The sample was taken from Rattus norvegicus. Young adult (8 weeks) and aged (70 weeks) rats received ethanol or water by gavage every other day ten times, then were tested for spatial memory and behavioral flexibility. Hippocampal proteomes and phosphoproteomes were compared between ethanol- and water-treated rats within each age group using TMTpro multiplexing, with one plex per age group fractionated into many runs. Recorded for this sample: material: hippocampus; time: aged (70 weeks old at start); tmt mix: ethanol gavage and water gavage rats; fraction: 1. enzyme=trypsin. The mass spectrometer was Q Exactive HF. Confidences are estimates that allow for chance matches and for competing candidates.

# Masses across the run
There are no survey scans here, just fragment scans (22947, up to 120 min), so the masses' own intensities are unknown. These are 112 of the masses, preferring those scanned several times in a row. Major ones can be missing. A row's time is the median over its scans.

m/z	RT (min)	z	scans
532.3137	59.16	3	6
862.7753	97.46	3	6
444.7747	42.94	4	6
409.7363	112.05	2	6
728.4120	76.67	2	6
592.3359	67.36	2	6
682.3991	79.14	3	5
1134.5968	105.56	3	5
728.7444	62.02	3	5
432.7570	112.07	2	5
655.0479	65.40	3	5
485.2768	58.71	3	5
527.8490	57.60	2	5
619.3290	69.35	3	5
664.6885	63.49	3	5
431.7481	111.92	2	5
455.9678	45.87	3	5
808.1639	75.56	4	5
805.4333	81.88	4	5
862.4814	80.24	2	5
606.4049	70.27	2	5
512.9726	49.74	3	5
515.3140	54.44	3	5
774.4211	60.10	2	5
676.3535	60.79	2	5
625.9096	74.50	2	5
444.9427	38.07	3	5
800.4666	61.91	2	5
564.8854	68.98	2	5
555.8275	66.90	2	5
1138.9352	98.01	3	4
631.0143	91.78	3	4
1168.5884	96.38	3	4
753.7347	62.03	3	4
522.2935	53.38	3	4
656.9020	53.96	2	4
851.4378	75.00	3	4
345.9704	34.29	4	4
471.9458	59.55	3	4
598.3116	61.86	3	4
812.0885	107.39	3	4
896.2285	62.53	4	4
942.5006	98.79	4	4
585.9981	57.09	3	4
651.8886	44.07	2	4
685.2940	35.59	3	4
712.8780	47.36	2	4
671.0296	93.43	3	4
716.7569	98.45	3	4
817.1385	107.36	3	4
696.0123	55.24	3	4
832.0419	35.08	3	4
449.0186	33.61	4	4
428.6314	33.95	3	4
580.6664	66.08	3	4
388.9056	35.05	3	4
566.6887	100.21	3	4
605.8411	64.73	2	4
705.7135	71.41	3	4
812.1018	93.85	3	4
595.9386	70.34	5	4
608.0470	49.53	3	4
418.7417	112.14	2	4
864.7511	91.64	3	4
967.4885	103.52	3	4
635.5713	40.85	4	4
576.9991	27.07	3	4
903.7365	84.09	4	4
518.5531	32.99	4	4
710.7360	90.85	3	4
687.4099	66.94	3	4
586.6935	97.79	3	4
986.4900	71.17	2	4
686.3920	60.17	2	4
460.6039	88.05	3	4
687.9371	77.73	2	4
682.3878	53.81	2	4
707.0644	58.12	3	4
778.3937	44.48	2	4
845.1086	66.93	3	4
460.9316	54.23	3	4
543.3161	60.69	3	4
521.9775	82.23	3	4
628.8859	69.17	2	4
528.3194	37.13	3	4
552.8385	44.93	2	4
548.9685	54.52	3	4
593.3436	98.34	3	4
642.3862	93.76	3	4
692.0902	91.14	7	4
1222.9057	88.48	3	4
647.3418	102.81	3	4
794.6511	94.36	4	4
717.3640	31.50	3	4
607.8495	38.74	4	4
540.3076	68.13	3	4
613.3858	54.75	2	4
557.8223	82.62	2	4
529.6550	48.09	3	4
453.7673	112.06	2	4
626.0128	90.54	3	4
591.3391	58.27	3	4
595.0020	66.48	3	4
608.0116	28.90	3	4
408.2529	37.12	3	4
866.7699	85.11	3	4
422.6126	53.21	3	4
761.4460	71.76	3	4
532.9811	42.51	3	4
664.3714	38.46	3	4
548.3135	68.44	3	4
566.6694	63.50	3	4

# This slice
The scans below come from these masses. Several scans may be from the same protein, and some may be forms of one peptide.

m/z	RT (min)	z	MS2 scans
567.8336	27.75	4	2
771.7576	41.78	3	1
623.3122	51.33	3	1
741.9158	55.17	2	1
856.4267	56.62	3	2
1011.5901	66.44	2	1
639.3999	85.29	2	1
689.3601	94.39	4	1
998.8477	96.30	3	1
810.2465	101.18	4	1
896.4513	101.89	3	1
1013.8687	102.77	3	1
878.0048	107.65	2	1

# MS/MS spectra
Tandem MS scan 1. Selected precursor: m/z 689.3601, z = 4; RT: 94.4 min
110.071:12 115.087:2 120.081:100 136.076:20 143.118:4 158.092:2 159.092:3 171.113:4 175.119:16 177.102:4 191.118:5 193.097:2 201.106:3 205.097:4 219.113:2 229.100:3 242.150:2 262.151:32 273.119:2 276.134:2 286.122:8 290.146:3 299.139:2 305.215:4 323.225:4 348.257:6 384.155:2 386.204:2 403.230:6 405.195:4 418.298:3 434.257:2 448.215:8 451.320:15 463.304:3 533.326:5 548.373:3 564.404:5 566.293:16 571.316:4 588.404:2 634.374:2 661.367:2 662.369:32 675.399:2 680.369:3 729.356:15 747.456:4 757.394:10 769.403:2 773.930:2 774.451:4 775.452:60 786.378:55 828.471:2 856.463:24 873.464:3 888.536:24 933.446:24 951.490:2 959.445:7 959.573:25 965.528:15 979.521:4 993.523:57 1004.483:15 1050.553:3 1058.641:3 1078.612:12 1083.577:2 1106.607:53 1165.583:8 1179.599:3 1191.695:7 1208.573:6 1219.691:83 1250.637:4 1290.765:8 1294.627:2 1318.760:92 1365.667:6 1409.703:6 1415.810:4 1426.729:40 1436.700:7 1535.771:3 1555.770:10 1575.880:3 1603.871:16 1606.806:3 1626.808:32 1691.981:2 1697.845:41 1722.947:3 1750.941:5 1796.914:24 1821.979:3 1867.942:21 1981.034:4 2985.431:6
Labelled peaks:
| m/z | ion |
|---|---|
| 175.12 | y1+ |
| 290.15 | y2+ |
| 403.23 | y3+ |
| 566.29 | y4+ |
| 729.36 | y5+ |
| 786.38 | y6+ |
| 933.45 | y7+ |
| 1004.48 | y8+ |
| 1208.57 | y10+ |
| 434.26 | b1+ |
| 571.32 | b2+ |
| 757.39 | b3+ |
| 856.46 | b4+ |
| 993.52 | b5+ |
| 1106.61 | b6+ |
| 1219.69 | b7+ |
| 1318.76 | b8+ |
| 1415.81 | b9+ |
| 773.93 | b10++ |
| 1603.87 | b11+ |
| 1750.94 | b12+ |
| 1821.98 | b13+ |
| 158.09 | y1-NH3+ |
| 273.12 | y2-NH3+ |
| 386.20 | y3-NH3+ |
| 828.47 | a4+ |
| 965.53 | a5+ |
| 1078.61 | a6+ |
| 1191.70 | a7+ |
| 1290.77 | a8+ |
| 1575.88 | a11+ |
| 1722.95 | a12+ |
| 177.10 | int(GF-CO) |
| 191.12 | int(FA-CO) |
| 201.11 | int(PM-CO) |
| 205.10 | int(GF) |
| 219.11 | int(FA) |
| 229.10 | int(PM) |
| 276.13 | int(GFA) |
| 286.12 | int(PMG) |
| 384.16 | int(GYY) |
| 463.30 | int(VHIL) |
| 110.07 | imm H |
| 120.08 | imm F |
| 136.08 | imm Y |
| 159.09 | imm W |
| 305.22 | whole tag |
Top hit: (tmtpro)-EHWVHILVPMGFAFGYYLDR (0.99)

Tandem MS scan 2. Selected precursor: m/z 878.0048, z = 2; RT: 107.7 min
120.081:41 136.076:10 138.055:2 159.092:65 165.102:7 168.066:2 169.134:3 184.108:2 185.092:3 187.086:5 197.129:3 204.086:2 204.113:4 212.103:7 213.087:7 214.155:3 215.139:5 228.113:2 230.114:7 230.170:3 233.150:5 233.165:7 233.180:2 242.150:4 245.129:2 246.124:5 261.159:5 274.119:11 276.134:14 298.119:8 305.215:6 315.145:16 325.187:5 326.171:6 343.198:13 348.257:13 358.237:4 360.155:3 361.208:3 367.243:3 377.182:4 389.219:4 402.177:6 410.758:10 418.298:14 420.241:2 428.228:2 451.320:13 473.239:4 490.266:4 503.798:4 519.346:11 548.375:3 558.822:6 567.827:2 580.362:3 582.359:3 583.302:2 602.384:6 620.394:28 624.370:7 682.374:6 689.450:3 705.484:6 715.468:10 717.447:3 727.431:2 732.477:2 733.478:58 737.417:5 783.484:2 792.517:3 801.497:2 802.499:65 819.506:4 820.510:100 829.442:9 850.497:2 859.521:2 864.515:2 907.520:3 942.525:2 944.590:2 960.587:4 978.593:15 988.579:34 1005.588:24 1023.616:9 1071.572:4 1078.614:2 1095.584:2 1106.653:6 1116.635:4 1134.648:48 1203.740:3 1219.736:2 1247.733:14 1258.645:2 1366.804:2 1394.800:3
Labelled peaks:
| m/z | ion |
|---|---|
| 233.15 | y2+ |
| 361.21 | y3+ |
| 418.30 | b1+ |
| 519.35 | b2+ |
| 620.39 | b3+ |
| 733.48 | b4+ |
| 820.51 | b5+ |
| 1134.65 | b7+ |
| 1247.73 | b8+ |
| 1394.80 | b9+ |
| 215.14 | y2-H2O+ |
| 343.20 | y3-H2O+ |
| 490.27 | y4-H2O+ |
| 602.38 | b3-H2O+ |
| 715.47 | b4-H2O+ |
| 802.50 | b5-H2O+ |
| 988.58 | b6-H2O+ |
| 1116.64 | b7-H2O+ |
| 705.48 | a4+ |
| 792.52 | a5+ |
| 1106.65 | a7+ |
| 1219.74 | a8+ |
| 1366.80 | a9+ |
| 212.10 | int(QT-H2O) |
| 214.16 | int(QL-CO) |
| 230.11 | int(QT) |
| 233.17 | int(LF-CO) |
| 242.15 | int(QL) |
| 246.12 | int(SW-CO) |
| 261.16 | int(LF) |
| 274.12 | int(SW) |
| 276.13 | int(FQ) |
| 315.15 | int(WQ) |
| 377.18 | int(FQT) |
| 389.22 | int(QLF) |
| 402.18 | int(SWQ) |
| 428.23 | int(WQL) |
| 120.08 | imm F |
| 159.09 | imm W |
| 305.22 | whole tag |
Top hit: (tmtpro)-LTTLSWQLFQTL (0.99)

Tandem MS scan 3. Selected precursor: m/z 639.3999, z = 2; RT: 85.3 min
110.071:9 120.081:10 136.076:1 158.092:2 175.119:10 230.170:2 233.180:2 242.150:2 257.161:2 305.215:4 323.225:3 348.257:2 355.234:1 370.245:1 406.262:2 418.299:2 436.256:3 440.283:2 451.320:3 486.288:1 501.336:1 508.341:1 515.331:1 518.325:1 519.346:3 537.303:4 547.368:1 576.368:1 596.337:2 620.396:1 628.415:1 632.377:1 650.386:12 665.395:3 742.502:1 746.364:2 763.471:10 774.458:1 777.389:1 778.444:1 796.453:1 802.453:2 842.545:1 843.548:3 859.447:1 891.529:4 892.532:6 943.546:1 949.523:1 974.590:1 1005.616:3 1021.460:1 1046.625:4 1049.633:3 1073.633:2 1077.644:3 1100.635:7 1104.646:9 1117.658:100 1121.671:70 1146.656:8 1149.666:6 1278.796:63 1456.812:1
Labelled peaks:
| m/z | ion |
|---|---|
| 175.12 | y1+ |
| 515.33 | y4+ |
| 628.42 | y5+ |
| 842.55 | y7+ |
| 436.26 | b1+ |
| 537.30 | b2+ |
| 650.39 | b3+ |
| 763.47 | b4+ |
| 891.53 | b5+ |
| 158.09 | y1-NH3+ |
| 257.16 | y2-NH3+ |
| 370.25 | y3-NH3+ |
| 632.38 | b3-H2O+ |
| 305.22 | whole tag |
Top hit: (tmtpro)-MTLLQLVR (0.90)

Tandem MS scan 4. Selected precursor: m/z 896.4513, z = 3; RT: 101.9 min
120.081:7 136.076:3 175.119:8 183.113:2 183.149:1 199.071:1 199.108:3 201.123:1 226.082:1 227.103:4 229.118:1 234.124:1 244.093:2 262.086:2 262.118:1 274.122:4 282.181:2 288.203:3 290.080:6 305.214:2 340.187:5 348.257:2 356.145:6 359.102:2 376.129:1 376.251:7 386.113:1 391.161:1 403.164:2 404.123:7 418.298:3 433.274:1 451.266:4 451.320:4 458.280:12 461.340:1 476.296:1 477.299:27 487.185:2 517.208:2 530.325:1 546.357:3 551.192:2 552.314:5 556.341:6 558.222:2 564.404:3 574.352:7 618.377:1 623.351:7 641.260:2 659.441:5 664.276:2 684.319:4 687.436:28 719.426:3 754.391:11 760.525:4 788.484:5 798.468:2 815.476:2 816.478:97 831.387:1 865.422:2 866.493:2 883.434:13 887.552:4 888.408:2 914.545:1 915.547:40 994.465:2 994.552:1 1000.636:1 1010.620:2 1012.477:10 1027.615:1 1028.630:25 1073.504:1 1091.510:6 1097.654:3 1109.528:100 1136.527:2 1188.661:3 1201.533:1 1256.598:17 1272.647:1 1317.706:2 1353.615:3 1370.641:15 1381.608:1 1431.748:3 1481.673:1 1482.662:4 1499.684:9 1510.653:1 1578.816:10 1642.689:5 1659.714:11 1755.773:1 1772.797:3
Labelled peaks:
| m/z | ion |
|---|---|
| 175.12 | y1+ |
| 288.20 | y2+ |
| 451.27 | y3+ |
| 552.31 | y4+ |
| 623.35 | y5+ |
| 754.39 | y6+ |
| 883.43 | y7+ |
| 1012.48 | y8+ |
| 1109.53 | y9+ |
| 1256.60 | y10+ |
| 1370.64 | y11+ |
| 1499.68 | y12+ |
| 1659.71 | y13+ |
| 1772.80 | y14+ |
| 376.25 | b1+ |
| 477.30 | b2+ |
| 574.35 | b3+ |
| 687.44 | b4+ |
| 816.48 | b5+ |
| 915.55 | b6+ |
| 1028.63 | b7+ |
| 1188.66 | b8+ |
| 1317.71 | b9+ |
| 1431.75 | b10+ |
| 1578.82 | b11+ |
| 865.42 | y7-H2O+ |
| 994.47 | y8-H2O+ |
| 1091.51 | y9-H2O+ |
| 1353.62 | y11-NH3+ |
| 1481.67 | y12-H2O+ |
| 1482.66 | y12-NH3+ |
| 1642.69 | y13-NH3+ |
| 1755.77 | y14-NH3+ |
| 556.34 | b3-H2O+ |
| 798.47 | b5-H2O+ |
| 1010.62 | b7-H2O+ |
| 348.26 | a1+ |
| 546.36 | a3+ |
| 659.44 | a4+ |
| 788.48 | a5+ |
| 887.55 | a6+ |
| 1000.64 | a7+ |
| 199.11 | int(TP) |
| 201.12 | int(EV-CO) |
| 226.08 | int(EN-H2O) |
| 227.10 | int(PE) |
| 229.12 | int(EV) |
| 234.12 | int(NF-CO) |
| 244.09 | int(EN) |
| 262.09 | int(C(cam)E-CO) |
| 262.12 | int(NF) |
| 274.12 | int(LC(cam)) |
| 290.08 | int(C(cam)E) |
| 340.19 | int(PIE) |
| 356.15 | int(PEE) |
| 386.11 | int(C(cam)EN-H2O) |
| 391.16 | int(ENF) |
| 403.16 | int(LC(cam)E) |
| 404.12 | int(C(cam)EN) |
| 487.19 | int(PEEM) |
| 517.21 | int(LC(cam)EN) |
| 551.19 | int(C(cam)ENF) |
| 558.22 | int(PEEMA) |
| 120.08 | imm F |
| 136.08 | imm Y |
| 305.21 | whole tag |
Top hit: (tmtpro)-ATPIEVLC(cam)ENFPEEMATYLR (0.99)

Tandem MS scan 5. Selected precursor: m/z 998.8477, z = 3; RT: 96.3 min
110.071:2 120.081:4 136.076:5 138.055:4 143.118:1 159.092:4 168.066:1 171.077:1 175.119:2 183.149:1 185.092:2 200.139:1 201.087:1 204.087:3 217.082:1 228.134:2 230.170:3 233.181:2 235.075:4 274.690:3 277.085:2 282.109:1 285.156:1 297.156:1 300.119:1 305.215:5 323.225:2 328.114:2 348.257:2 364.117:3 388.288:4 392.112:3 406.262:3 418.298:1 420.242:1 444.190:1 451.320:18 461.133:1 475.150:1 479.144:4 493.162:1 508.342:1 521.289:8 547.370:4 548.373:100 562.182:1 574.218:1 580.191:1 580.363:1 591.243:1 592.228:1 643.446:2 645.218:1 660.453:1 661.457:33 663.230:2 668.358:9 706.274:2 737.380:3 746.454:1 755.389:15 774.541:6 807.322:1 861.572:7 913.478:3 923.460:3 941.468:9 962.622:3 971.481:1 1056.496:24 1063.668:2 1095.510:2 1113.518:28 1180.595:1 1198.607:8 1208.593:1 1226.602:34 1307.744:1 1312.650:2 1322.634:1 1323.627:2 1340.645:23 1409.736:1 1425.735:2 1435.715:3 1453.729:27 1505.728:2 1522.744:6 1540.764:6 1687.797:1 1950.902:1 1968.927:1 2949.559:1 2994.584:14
Labelled peaks:
| m/z | ion |
|---|---|
| 451.32 | y1+ |
| 548.37 | y2+ |
| 274.69 | y2++ |
| 661.46 | y3+ |
| 774.54 | y4+ |
| 861.57 | y5+ |
| 962.62 | y6+ |
| 1063.67 | y7+ |
| 1307.74 | y9+ |
| 406.26 | b1+ |
| 521.29 | b2+ |
| 668.36 | b3+ |
| 755.39 | b4+ |
| 941.47 | b5+ |
| 1056.50 | b6+ |
| 1113.52 | b7+ |
| 1226.60 | b8+ |
| 1340.65 | b9+ |
| 1453.73 | b10+ |
| 1540.76 | b11+ |
| 1687.80 | b12+ |
| 643.45 | y3-H2O+ |
| 737.38 | b4-H2O+ |
| 923.46 | b5-H2O+ |
| 1095.51 | b7-H2O+ |
| 1208.59 | b8-H2O+ |
| 1322.63 | b9-H2O+ |
| 1323.63 | b9-NH3+ |
| 1435.72 | b10-H2O+ |
| 1522.74 | b11-H2O+ |
| 1968.93 | b15-CH4SO+ |
| 913.48 | a5+ |
| 1198.61 | a8+ |
| 1312.65 | a9+ |
| 1425.74 | a10+ |
| 200.14 | int(IN-CO) |
| 217.08 | int(DT) |
| 228.13 | int(IN) |
| 235.08 | int(SM(ox)) |
| 277.09 | int(M(ox)E) |
| 285.16 | int(GIN) |
| 364.12 | int(SM(ox)E) |
| 392.11 | int(M(ox)ED) |
| 479.14 | int(SM(ox)ED) |
| 493.16 | int(M(ox)EDT) |
| 120.08 | imm F |
| 159.09 | imm W |
| 305.22 | whole tag |
Top hit: (tmtpro)-TDFSWDGINLSM(ox)EDTTSILPK(tmtpro) (0.99)

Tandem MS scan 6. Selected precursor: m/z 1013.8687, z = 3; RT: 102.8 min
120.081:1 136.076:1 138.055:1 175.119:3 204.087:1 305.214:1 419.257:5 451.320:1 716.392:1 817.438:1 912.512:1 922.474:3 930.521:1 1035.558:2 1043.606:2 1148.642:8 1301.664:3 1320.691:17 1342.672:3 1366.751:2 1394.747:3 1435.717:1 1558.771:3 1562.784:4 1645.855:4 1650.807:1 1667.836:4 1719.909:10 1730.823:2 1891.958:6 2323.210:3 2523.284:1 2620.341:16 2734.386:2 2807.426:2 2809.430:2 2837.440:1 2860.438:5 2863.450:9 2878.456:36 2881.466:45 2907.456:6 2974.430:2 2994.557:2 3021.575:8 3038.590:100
Labelled peaks:
| m/z | ion |
|---|---|
| 175.12 | y1+ |
| 922.47 | y8+ |
| 1035.56 | y9+ |
| 1148.64 | y10+ |
| 1320.69 | y12+ |
| 1435.72 | y13+ |
| 1645.86 | y15+ |
| 419.26 | b1+ |
| 716.39 | b4+ |
| 817.44 | b5+ |
| 930.52 | b6+ |
| 1043.61 | b7+ |
| 1394.75 | b10+ |
| 1719.91 | b13+ |
| 1891.96 | b15+ |
| 912.51 | b6-H2O+ |
| 1366.75 | a10+ |
| 136.08 | imm Y |
| 305.21 | whole tag |
Top hit: (tmtpro)-NPAETLLLSEPLDGDLLGQYSQLAR and a sodium ion in place of a proton (+21.982 Da), position not fixed by the fragments (0.90)

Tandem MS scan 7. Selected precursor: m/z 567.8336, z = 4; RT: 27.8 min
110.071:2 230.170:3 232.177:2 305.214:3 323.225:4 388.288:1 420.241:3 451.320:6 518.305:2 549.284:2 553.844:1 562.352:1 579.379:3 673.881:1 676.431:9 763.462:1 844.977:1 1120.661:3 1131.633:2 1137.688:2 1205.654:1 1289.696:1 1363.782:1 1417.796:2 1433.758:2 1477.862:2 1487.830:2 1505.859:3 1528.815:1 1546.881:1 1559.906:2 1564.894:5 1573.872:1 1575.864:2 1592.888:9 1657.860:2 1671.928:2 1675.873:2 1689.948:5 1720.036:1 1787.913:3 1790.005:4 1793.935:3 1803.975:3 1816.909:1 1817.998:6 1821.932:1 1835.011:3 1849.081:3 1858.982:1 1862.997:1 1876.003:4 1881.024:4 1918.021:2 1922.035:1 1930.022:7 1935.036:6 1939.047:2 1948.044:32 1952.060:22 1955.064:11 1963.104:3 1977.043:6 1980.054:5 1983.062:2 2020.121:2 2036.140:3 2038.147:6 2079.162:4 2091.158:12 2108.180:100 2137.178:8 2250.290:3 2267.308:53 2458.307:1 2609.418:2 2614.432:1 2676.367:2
Labelled peaks:
| m/z | ion |
|---|---|
| 451.32 | y1+ |
| 579.38 | y2+ |
| 676.43 | y3+ |
| 763.46 | y4+ |
| 1131.63 | y8+ |
| 1720.04 | y10+ |
| 1849.08 | y11+ |
| 420.24 | b1+ |
| 549.28 | b2+ |
| 1137.69 | b4+ |
| 1363.78 | b6+ |
| 1505.86 | b8+ |
| 1592.89 | b9+ |
| 1689.95 | b10+ |
| 1818.00 | b11+ |
| 562.35 | y2-NH3+ |
| 1120.66 | b4-NH3+ |
| 673.88 | b6-NH3++ |
| 1417.80 | b7-NH3+ |
| 1575.86 | b9-NH3+ |
| 1671.93 | b10-H2O+ |
| 1477.86 | a8+ |
| 1564.89 | a9+ |
| 1790.01 | a11+ |
| 305.21 | whole tag |
Top hit: (tmtpro)-DEK(tmtpro)RPEAASPQK(tmtpro) (0.99)

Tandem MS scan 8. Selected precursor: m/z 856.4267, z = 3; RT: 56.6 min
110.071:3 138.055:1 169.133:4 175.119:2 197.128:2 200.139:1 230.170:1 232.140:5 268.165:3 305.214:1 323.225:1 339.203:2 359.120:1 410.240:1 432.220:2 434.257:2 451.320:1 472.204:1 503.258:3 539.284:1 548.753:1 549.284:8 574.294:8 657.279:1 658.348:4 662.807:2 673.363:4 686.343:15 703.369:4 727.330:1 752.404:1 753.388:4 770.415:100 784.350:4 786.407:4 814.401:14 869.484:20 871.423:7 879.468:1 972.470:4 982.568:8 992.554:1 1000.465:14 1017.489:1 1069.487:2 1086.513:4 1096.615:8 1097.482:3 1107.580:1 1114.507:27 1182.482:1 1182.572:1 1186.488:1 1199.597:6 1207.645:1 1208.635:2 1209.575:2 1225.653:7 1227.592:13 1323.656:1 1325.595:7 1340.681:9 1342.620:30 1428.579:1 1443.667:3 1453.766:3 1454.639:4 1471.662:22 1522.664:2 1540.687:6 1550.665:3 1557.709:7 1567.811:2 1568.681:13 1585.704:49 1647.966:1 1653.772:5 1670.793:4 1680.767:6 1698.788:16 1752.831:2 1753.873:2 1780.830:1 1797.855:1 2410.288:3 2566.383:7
Labelled peaks:
| m/z | ion |
|---|---|
| 175.12 | y1+ |
| 232.14 | y2+ |
| 432.22 | y4+ |
| 503.26 | y5+ |
| 574.29 | y6+ |
| 673.36 | y7+ |
| 770.42 | y8+ |
| 869.48 | y9+ |
| 982.57 | y10+ |
| 1096.62 | y11+ |
| 1225.65 | y12+ |
| 1340.68 | y13+ |
| 1453.77 | y14+ |
| 1567.81 | y15+ |
| 1753.87 | y17+ |
| 434.26 | b1+ |
| 549.28 | b2+ |
| 686.34 | b3+ |
| 814.40 | b4+ |
| 871.42 | b5+ |
| 1000.47 | b6+ |
| 1114.51 | b7+ |
| 1227.59 | b8+ |
| 1342.62 | b9+ |
| 1471.66 | b10+ |
| 1585.70 | b11+ |
| 1698.79 | b12+ |
| 1797.86 | b13+ |
| 752.40 | y8-H2O+ |
| 753.39 | y8-NH3+ |
| 1207.65 | y12-H2O+ |
| 1208.64 | y12-NH3+ |
| 1323.66 | y13-NH3+ |
| 1097.48 | b7-NH3+ |
| 548.75 | b7-H2O++ |
| 1209.58 | b8-H2O+ |
| 1325.60 | b9-NH3+ |
| 662.81 | b9-H2O++ |
| 1454.64 | b10-NH3+ |
| 727.33 | b10-H2O++ |
| 1568.68 | b11-NH3+ |
| 784.35 | b11-H2O++ |
| 1680.77 | b12-H2O+ |
| 1780.83 | b13-NH3+ |
| 658.35 | a3+ |
| 786.41 | a4+ |
| 972.47 | a6+ |
| 1086.51 | a7+ |
| 1199.60 | a8+ |
| 1443.67 | a10+ |
| 1557.71 | a11+ |
| 1670.79 | a12+ |
| 169.13 | int(VP-CO) |
| 197.13 | int(VP) |
| 268.17 | int(PVA) |
| 339.20 | int(PVAA) |
| 359.12 | int(DEN) |
| 410.24 | int(PVAAA) |
| 472.20 | int(ENLD) |
| 539.28 | int(PVAAAE) |
| 110.07 | imm H |
| 305.21 | whole tag |
Top hit: (tmtpro)-EDHQGENLDENLVPVAAAEGR (0.99)

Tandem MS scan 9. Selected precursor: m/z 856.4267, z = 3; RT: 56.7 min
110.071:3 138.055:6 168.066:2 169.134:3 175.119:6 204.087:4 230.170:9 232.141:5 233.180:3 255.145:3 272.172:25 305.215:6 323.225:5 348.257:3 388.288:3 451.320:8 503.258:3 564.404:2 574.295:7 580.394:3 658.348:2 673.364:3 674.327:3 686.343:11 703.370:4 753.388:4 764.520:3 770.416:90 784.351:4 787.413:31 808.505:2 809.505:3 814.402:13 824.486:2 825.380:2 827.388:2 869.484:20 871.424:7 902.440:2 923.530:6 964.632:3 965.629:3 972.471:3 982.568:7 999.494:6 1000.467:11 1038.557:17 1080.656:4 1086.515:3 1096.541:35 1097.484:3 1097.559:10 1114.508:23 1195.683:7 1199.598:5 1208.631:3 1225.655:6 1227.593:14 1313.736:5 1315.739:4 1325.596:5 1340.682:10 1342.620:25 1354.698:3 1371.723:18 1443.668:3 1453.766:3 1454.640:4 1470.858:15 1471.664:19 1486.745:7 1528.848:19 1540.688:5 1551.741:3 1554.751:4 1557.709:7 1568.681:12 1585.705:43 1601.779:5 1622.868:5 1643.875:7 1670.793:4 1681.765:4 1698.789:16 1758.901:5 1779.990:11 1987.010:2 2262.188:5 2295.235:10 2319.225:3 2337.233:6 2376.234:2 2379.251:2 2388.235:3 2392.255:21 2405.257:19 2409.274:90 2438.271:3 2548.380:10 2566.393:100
The same precursor as scan 8 and at about the same time. Recurring here: scan 8's y6+, y7+, y8+, y9+, y10+, y12+, y13+ and y14+.
Labelled peaks:
| m/z | ion |
|---|---|
| 175.12 | y1+ |
| 232.14 | y2+ |
| 503.26 | y5+ |
| 574.30 | y6+ |
| 673.36 | y7+ |
| 770.42 | y8+ |
| 869.48 | y9+ |
| 982.57 | y10+ |
| 1225.66 | y12+ |
| 1340.68 | y13+ |
| 1453.77 | y14+ |
| 686.34 | b3+ |
| 814.40 | b4+ |
| 871.42 | b5+ |
| 1000.47 | b6+ |
| 1114.51 | b7+ |
| 1227.59 | b8+ |
| 1342.62 | b9+ |
| 1471.66 | b10+ |
| 1585.71 | b11+ |
| 1698.79 | b12+ |
| 753.39 | y8-NH3+ |
| 1208.63 | y12-NH3+ |
| 1097.48 | b7-NH3+ |
| 1325.60 | b9-NH3+ |
| 1454.64 | b10-NH3+ |
| 1568.68 | b11-NH3+ |
| 784.35 | b11-H2O++ |
| 1681.77 | b12-NH3+ |
| 658.35 | a3+ |
| 972.47 | a6+ |
| 1086.52 | a7+ |
| 1199.60 | a8+ |
| 1443.67 | a10+ |
| 1557.71 | a11+ |
| 1670.79 | a12+ |
| 110.07 | imm H |
| 305.22 | whole tag |
Top hit: (tmtpro)-EDHQGENLDENLVPVAAAEGR (0.99)

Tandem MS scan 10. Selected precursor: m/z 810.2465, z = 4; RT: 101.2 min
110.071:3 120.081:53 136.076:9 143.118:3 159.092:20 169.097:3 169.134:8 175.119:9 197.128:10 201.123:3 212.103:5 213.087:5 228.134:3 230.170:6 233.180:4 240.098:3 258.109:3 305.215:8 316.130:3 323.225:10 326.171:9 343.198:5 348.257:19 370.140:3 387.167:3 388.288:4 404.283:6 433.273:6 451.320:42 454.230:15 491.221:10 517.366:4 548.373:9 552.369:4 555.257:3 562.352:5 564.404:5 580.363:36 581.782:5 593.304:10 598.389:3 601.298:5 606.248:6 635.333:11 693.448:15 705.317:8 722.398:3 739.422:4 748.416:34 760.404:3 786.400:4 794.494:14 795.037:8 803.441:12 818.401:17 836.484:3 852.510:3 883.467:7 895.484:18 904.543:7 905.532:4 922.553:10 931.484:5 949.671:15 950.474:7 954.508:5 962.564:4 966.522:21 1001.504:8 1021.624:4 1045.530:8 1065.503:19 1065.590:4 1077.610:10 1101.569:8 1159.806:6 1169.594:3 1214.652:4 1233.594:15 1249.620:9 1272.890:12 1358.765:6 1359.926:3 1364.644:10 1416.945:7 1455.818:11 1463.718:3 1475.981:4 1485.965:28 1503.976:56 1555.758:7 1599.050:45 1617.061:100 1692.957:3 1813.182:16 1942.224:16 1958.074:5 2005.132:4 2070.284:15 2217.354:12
Labelled peaks:
| m/z | ion |
|---|---|
| 451.32 | y1+ |
| 580.36 | y2+ |
| 693.45 | y3+ |
| 794.49 | y4+ |
| 922.55 | y5+ |
| 1021.62 | y6+ |
| 404.28 | b1+ |
| 517.37 | b2+ |
| 949.67 | b3+ |
| 1159.81 | b5+ |
| 1272.89 | b6+ |
| 1359.93 | b7+ |
| 1416.95 | b8+ |
| 1503.98 | b9+ |
| 1617.06 | b10+ |
| 1813.18 | b12+ |
| 1942.22 | b13+ |
| 2070.28 | b14+ |
| 2217.35 | b15+ |
| 562.35 | y2-H2O+ |
| 904.54 | y5-H2O+ |
| 905.53 | y5-NH3+ |
| 1485.97 | b9-H2O+ |
| 1599.05 | b10-H2O+ |
| 1475.98 | a9+ |
| 169.13 | int(PV-CO) |
| 197.13 | int(PV) |
| 201.12 | int(LS) |
| 228.13 | int(VQ) |
| 240.10 | int(EQ-H2O) |
| 258.11 | int(EQ) |
| 326.17 | int(PVE) |
| 343.20 | int(QTL) |
| 454.23 | int(PVEQ) |
| 601.30 | int(PVEQF) |
| 120.08 | imm F |
| 305.22 | whole tag |
Top hit: (tmtpro)-VLK(tmtpro)PLLSGSIPVEQFVQTLEK(tmtpro) (0.99)

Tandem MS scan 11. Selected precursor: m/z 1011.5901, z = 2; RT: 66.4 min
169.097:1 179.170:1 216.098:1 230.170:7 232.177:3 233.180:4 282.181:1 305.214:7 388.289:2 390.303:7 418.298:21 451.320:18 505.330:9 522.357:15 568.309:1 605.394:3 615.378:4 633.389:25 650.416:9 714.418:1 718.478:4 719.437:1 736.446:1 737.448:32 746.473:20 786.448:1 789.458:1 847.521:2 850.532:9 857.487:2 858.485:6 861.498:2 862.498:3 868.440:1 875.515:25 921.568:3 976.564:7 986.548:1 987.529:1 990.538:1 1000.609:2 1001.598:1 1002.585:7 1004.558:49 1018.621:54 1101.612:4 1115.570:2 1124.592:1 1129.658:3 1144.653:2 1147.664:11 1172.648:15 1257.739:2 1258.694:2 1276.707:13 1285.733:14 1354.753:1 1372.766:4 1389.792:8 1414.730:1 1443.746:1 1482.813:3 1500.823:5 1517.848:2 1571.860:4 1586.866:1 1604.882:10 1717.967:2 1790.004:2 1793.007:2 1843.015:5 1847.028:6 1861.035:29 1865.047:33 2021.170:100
Labelled peaks:
| m/z | ion |
|---|---|
| 451.32 | y1+ |
| 522.36 | y2+ |
| 650.42 | y3+ |
| 737.45 | y4+ |
| 850.53 | y5+ |
| 921.57 | y6+ |
| 1018.62 | y7+ |
| 1147.66 | y8+ |
| 1276.71 | y9+ |
| 1389.79 | y10+ |
| 1517.85 | y11+ |
| 1604.88 | y12+ |
| 418.30 | b1+ |
| 505.33 | b2+ |
| 633.39 | b3+ |
| 746.47 | b4+ |
| 875.52 | b5+ |
| 1004.56 | b6+ |
| 1101.61 | b7+ |
| 1172.65 | b8+ |
| 1285.73 | b9+ |
| 1372.77 | b10+ |
| 1500.82 | b11+ |
| 1571.86 | b12+ |
| 719.44 | y4-H2O+ |
| 1000.61 | y7-H2O+ |
| 1001.60 | y7-NH3+ |
| 1129.66 | y8-H2O+ |
| 1258.69 | y9-H2O+ |
| 1586.87 | y12-H2O+ |
| 615.38 | b3-H2O+ |
| 858.49 | b5-NH3+ |
| 986.55 | b6-H2O+ |
| 987.53 | b6-NH3+ |
| 1354.75 | b10-H2O+ |
| 1482.81 | b11-H2O+ |
| 390.30 | a1+ |
| 605.39 | a3+ |
| 718.48 | a4+ |
| 847.52 | a5+ |
| 976.56 | a6+ |
| 1144.65 | a8+ |
| 1257.74 | a9+ |
| 1002.59 | prec-H2O++ |
| 169.10 | int(PA) |
| 216.10 | int(SQ) |
| 282.18 | int(PAI) |
| 568.31 | int(PAISQA) |
| 305.21 | whole tag |
Top hit: (tmtpro)-LSQIEEPAISQAK(tmtpro) (0.99)

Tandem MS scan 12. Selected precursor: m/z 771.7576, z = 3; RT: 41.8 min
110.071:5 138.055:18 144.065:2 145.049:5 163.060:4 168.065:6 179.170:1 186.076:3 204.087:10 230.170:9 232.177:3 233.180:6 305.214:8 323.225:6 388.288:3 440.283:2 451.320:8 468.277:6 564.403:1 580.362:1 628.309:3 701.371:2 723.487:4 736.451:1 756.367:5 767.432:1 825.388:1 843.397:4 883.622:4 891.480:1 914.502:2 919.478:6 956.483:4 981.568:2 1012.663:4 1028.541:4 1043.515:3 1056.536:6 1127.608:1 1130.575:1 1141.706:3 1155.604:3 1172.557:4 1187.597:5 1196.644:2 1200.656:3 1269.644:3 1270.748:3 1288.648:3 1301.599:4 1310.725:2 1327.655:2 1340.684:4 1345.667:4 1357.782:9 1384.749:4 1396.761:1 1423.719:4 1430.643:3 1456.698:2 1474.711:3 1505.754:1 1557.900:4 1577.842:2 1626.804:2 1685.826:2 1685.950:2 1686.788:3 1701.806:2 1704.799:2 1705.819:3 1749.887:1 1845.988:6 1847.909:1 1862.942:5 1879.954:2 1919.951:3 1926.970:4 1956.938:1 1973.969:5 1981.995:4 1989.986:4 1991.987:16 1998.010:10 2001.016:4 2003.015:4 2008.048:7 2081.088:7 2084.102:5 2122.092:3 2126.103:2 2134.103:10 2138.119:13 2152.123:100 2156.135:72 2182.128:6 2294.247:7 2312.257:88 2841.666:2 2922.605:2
Labelled peaks:
| m/z | ion |
|---|---|
| 451.32 | y1+ |
| 883.62 | y2+ |
| 1012.66 | y3+ |
| 1141.71 | y4+ |
| 1270.75 | y5+ |
| 1357.78 | y6+ |
| 1557.90 | y8+ |
| 1685.95 | y9+ |
| 1845.99 | y10+ |
| 468.28 | b1+ |
| 628.31 | b2+ |
| 756.37 | b3+ |
| 843.40 | b4+ |
| 956.48 | b5+ |
| 1043.52 | b6+ |
| 1172.56 | b7+ |
| 1301.60 | b8+ |
| 1430.64 | b9+ |
| 1862.94 | b10+ |
| 825.39 | b4-H2O+ |
| 440.28 | a1+ |
| 305.21 | whole tag |
Top hit: (tmtpro)-YC(cam)QSLSEEEK(tmtpro)K(tmtpro) (0.90)

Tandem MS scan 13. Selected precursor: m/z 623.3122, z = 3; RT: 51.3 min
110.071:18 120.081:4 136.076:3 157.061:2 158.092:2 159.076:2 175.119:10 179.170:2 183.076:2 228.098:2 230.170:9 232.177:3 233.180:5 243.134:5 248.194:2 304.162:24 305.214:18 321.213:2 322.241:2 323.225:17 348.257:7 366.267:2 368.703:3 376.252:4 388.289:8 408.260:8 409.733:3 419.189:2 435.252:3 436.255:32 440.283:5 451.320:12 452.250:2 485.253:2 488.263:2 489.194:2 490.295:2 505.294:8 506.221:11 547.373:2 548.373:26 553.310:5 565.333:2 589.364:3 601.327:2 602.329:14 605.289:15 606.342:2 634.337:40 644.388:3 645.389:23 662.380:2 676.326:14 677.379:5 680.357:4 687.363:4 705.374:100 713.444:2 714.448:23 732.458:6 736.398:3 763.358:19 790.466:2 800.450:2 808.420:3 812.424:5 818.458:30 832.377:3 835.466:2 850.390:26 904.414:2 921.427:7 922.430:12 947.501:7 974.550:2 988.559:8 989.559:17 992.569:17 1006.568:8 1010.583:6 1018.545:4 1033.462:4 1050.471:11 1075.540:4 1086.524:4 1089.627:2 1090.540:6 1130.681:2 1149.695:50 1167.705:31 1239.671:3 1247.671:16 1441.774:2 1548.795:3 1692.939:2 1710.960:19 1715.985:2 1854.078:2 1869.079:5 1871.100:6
Labelled peaks:
| m/z | ion |
|---|---|
| 175.12 | y1+ |
| 304.16 | y2+ |
| 419.19 | y3+ |
| 506.22 | y4+ |
| 605.29 | y5+ |
| 676.33 | y6+ |
| 763.36 | y7+ |
| 850.39 | y8+ |
| 921.43 | y9+ |
| 1050.47 | y10+ |
| 376.25 | b1+ |
| 505.29 | b2+ |
| 634.34 | b3+ |
| 705.37 | b4+ |
| 818.46 | b5+ |
| 947.50 | b6+ |
| 1018.55 | b7+ |
| 158.09 | y1-NH3+ |
| 489.19 | y4-NH3+ |
| 832.38 | y8-H2O+ |
| 687.36 | b4-H2O+ |
| 800.45 | b5-H2O+ |
| 348.26 | a1+ |
| 606.34 | a3+ |
| 677.38 | a4+ |
| 790.47 | a5+ |
| 159.08 | int(AS) |
| 243.13 | int(LE) |
| 305.21 | whole tag |
Top hit: (tmtpro)-AEEALEASSAVSDER (0.99)

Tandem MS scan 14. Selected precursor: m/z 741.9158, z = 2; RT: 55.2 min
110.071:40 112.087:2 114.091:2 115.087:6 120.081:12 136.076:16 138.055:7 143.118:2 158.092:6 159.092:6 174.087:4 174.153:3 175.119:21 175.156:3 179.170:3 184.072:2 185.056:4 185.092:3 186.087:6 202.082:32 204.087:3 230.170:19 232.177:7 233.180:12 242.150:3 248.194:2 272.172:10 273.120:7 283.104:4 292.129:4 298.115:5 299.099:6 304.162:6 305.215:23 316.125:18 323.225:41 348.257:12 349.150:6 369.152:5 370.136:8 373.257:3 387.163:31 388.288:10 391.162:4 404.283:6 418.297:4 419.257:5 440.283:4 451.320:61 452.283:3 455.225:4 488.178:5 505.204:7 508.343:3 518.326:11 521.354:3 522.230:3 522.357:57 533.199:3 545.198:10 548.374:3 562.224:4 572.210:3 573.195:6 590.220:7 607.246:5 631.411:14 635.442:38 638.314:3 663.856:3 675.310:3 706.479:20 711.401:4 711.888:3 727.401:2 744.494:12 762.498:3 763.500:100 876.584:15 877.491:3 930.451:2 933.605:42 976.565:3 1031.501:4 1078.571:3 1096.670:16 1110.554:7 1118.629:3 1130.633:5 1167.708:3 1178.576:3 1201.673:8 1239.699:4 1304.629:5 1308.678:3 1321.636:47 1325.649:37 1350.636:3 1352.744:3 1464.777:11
Labelled peaks:
| m/z | ion |
|---|---|
| 451.32 | y1+ |
| 522.36 | y2+ |
| 635.44 | y3+ |
| 706.48 | y4+ |
| 763.50 | y5+ |
| 876.58 | y6+ |
| 933.61 | y7+ |
| 1096.67 | y8+ |
| 1167.71 | y9+ |
| 202.08 | b2+ |
| 316.13 | b3+ |
| 387.16 | b4+ |
| 607.25 | b6+ |
| 184.07 | b2-H2O+ |
| 185.06 | b2-NH3+ |
| 298.12 | b3-H2O+ |
| 299.10 | b3-NH3+ |
| 369.15 | b4-H2O+ |
| 370.14 | b4-NH3+ |
| 533.20 | b5-NH3+ |
| 590.22 | b6-NH3+ |
| 174.09 | a2+ |
| 158.09 | int(NA-CO) |
| 186.09 | int(NA) |
| 242.15 | int(IGA) |
| 273.12 | int(SNA) |
| 292.13 | int(AYG) |
| 349.15 | int(NAY) |
| 136.08 | imm Y |
| 305.22 | whole tag |
Top hit: NSNAYGIGALAK(tmtpro) (0.99)

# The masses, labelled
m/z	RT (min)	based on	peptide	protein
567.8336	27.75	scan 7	(tmtpro)-DEK(tmtpro)RPEAASPQK(tmtpro)	Akap5
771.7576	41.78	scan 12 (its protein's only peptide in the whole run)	(tmtpro)-YC(cam)QSLSEEEK(tmtpro)K(tmtpro)	Prickle1 (rests on one peptide)
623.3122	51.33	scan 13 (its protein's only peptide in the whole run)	(tmtpro)-AEEALEASSAVSDER	Pagr1 (rests on one peptide)
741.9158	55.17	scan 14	NSNAYGIGALAK(tmtpro)	Fam131b
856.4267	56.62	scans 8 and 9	(tmtpro)-EDHQGENLDENLVPVAAAEGR	Amfr
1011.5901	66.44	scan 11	(tmtpro)-LSQIEEPAISQAK(tmtpro)	Akap5
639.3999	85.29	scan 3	(tmtpro)-MTLLQLVR	Ndufb1
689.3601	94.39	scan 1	(tmtpro)-EHWVHILVPMGFAFGYYLDR	Ndufb1
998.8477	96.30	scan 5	(tmtpro)-TDFSWDGINLSM(ox)EDTTSILPK(tmtpro)	Fam131b
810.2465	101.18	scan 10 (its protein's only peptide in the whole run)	(tmtpro)-VLK(tmtpro)PLLSGSIPVEQFVQTLEK(tmtpro)	Ints9 (rests on one peptide)
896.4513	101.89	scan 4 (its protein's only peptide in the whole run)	(tmtpro)-ATPIEVLC(cam)ENFPEEMATYLR	Csnk1g3 (rests on one peptide)
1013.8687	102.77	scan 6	(tmtpro)-NPAETLLLSEPLDGDLLGQYSQLAR and a sodium ion in place of a proton (+21.982 Da), position not fixed by the fragments	Nit1
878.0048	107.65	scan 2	(tmtpro)-LTTLSWQLFQTL	Ntrk3

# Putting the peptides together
- Scans 1 and 3: 2 peptides of NADH dehydrogenase [ubiquinone] 1 beta subcomplex subunit 1 (Ndufb1, P0DN35). These scans cover residues 1-28 of its 57 residues.
- Scans 5 and 14: 2 peptides of Protein FAM131B (Fam131b, Q568Z1). These scans cover residues 22-42 and 46-57 of its 332 residues.
- Scans 7 and 11: 2 peptides of A-kinase anchor protein 5 (Akap5, P24587). These scans cover residues 14-25 and 374-386 of its 714 residues.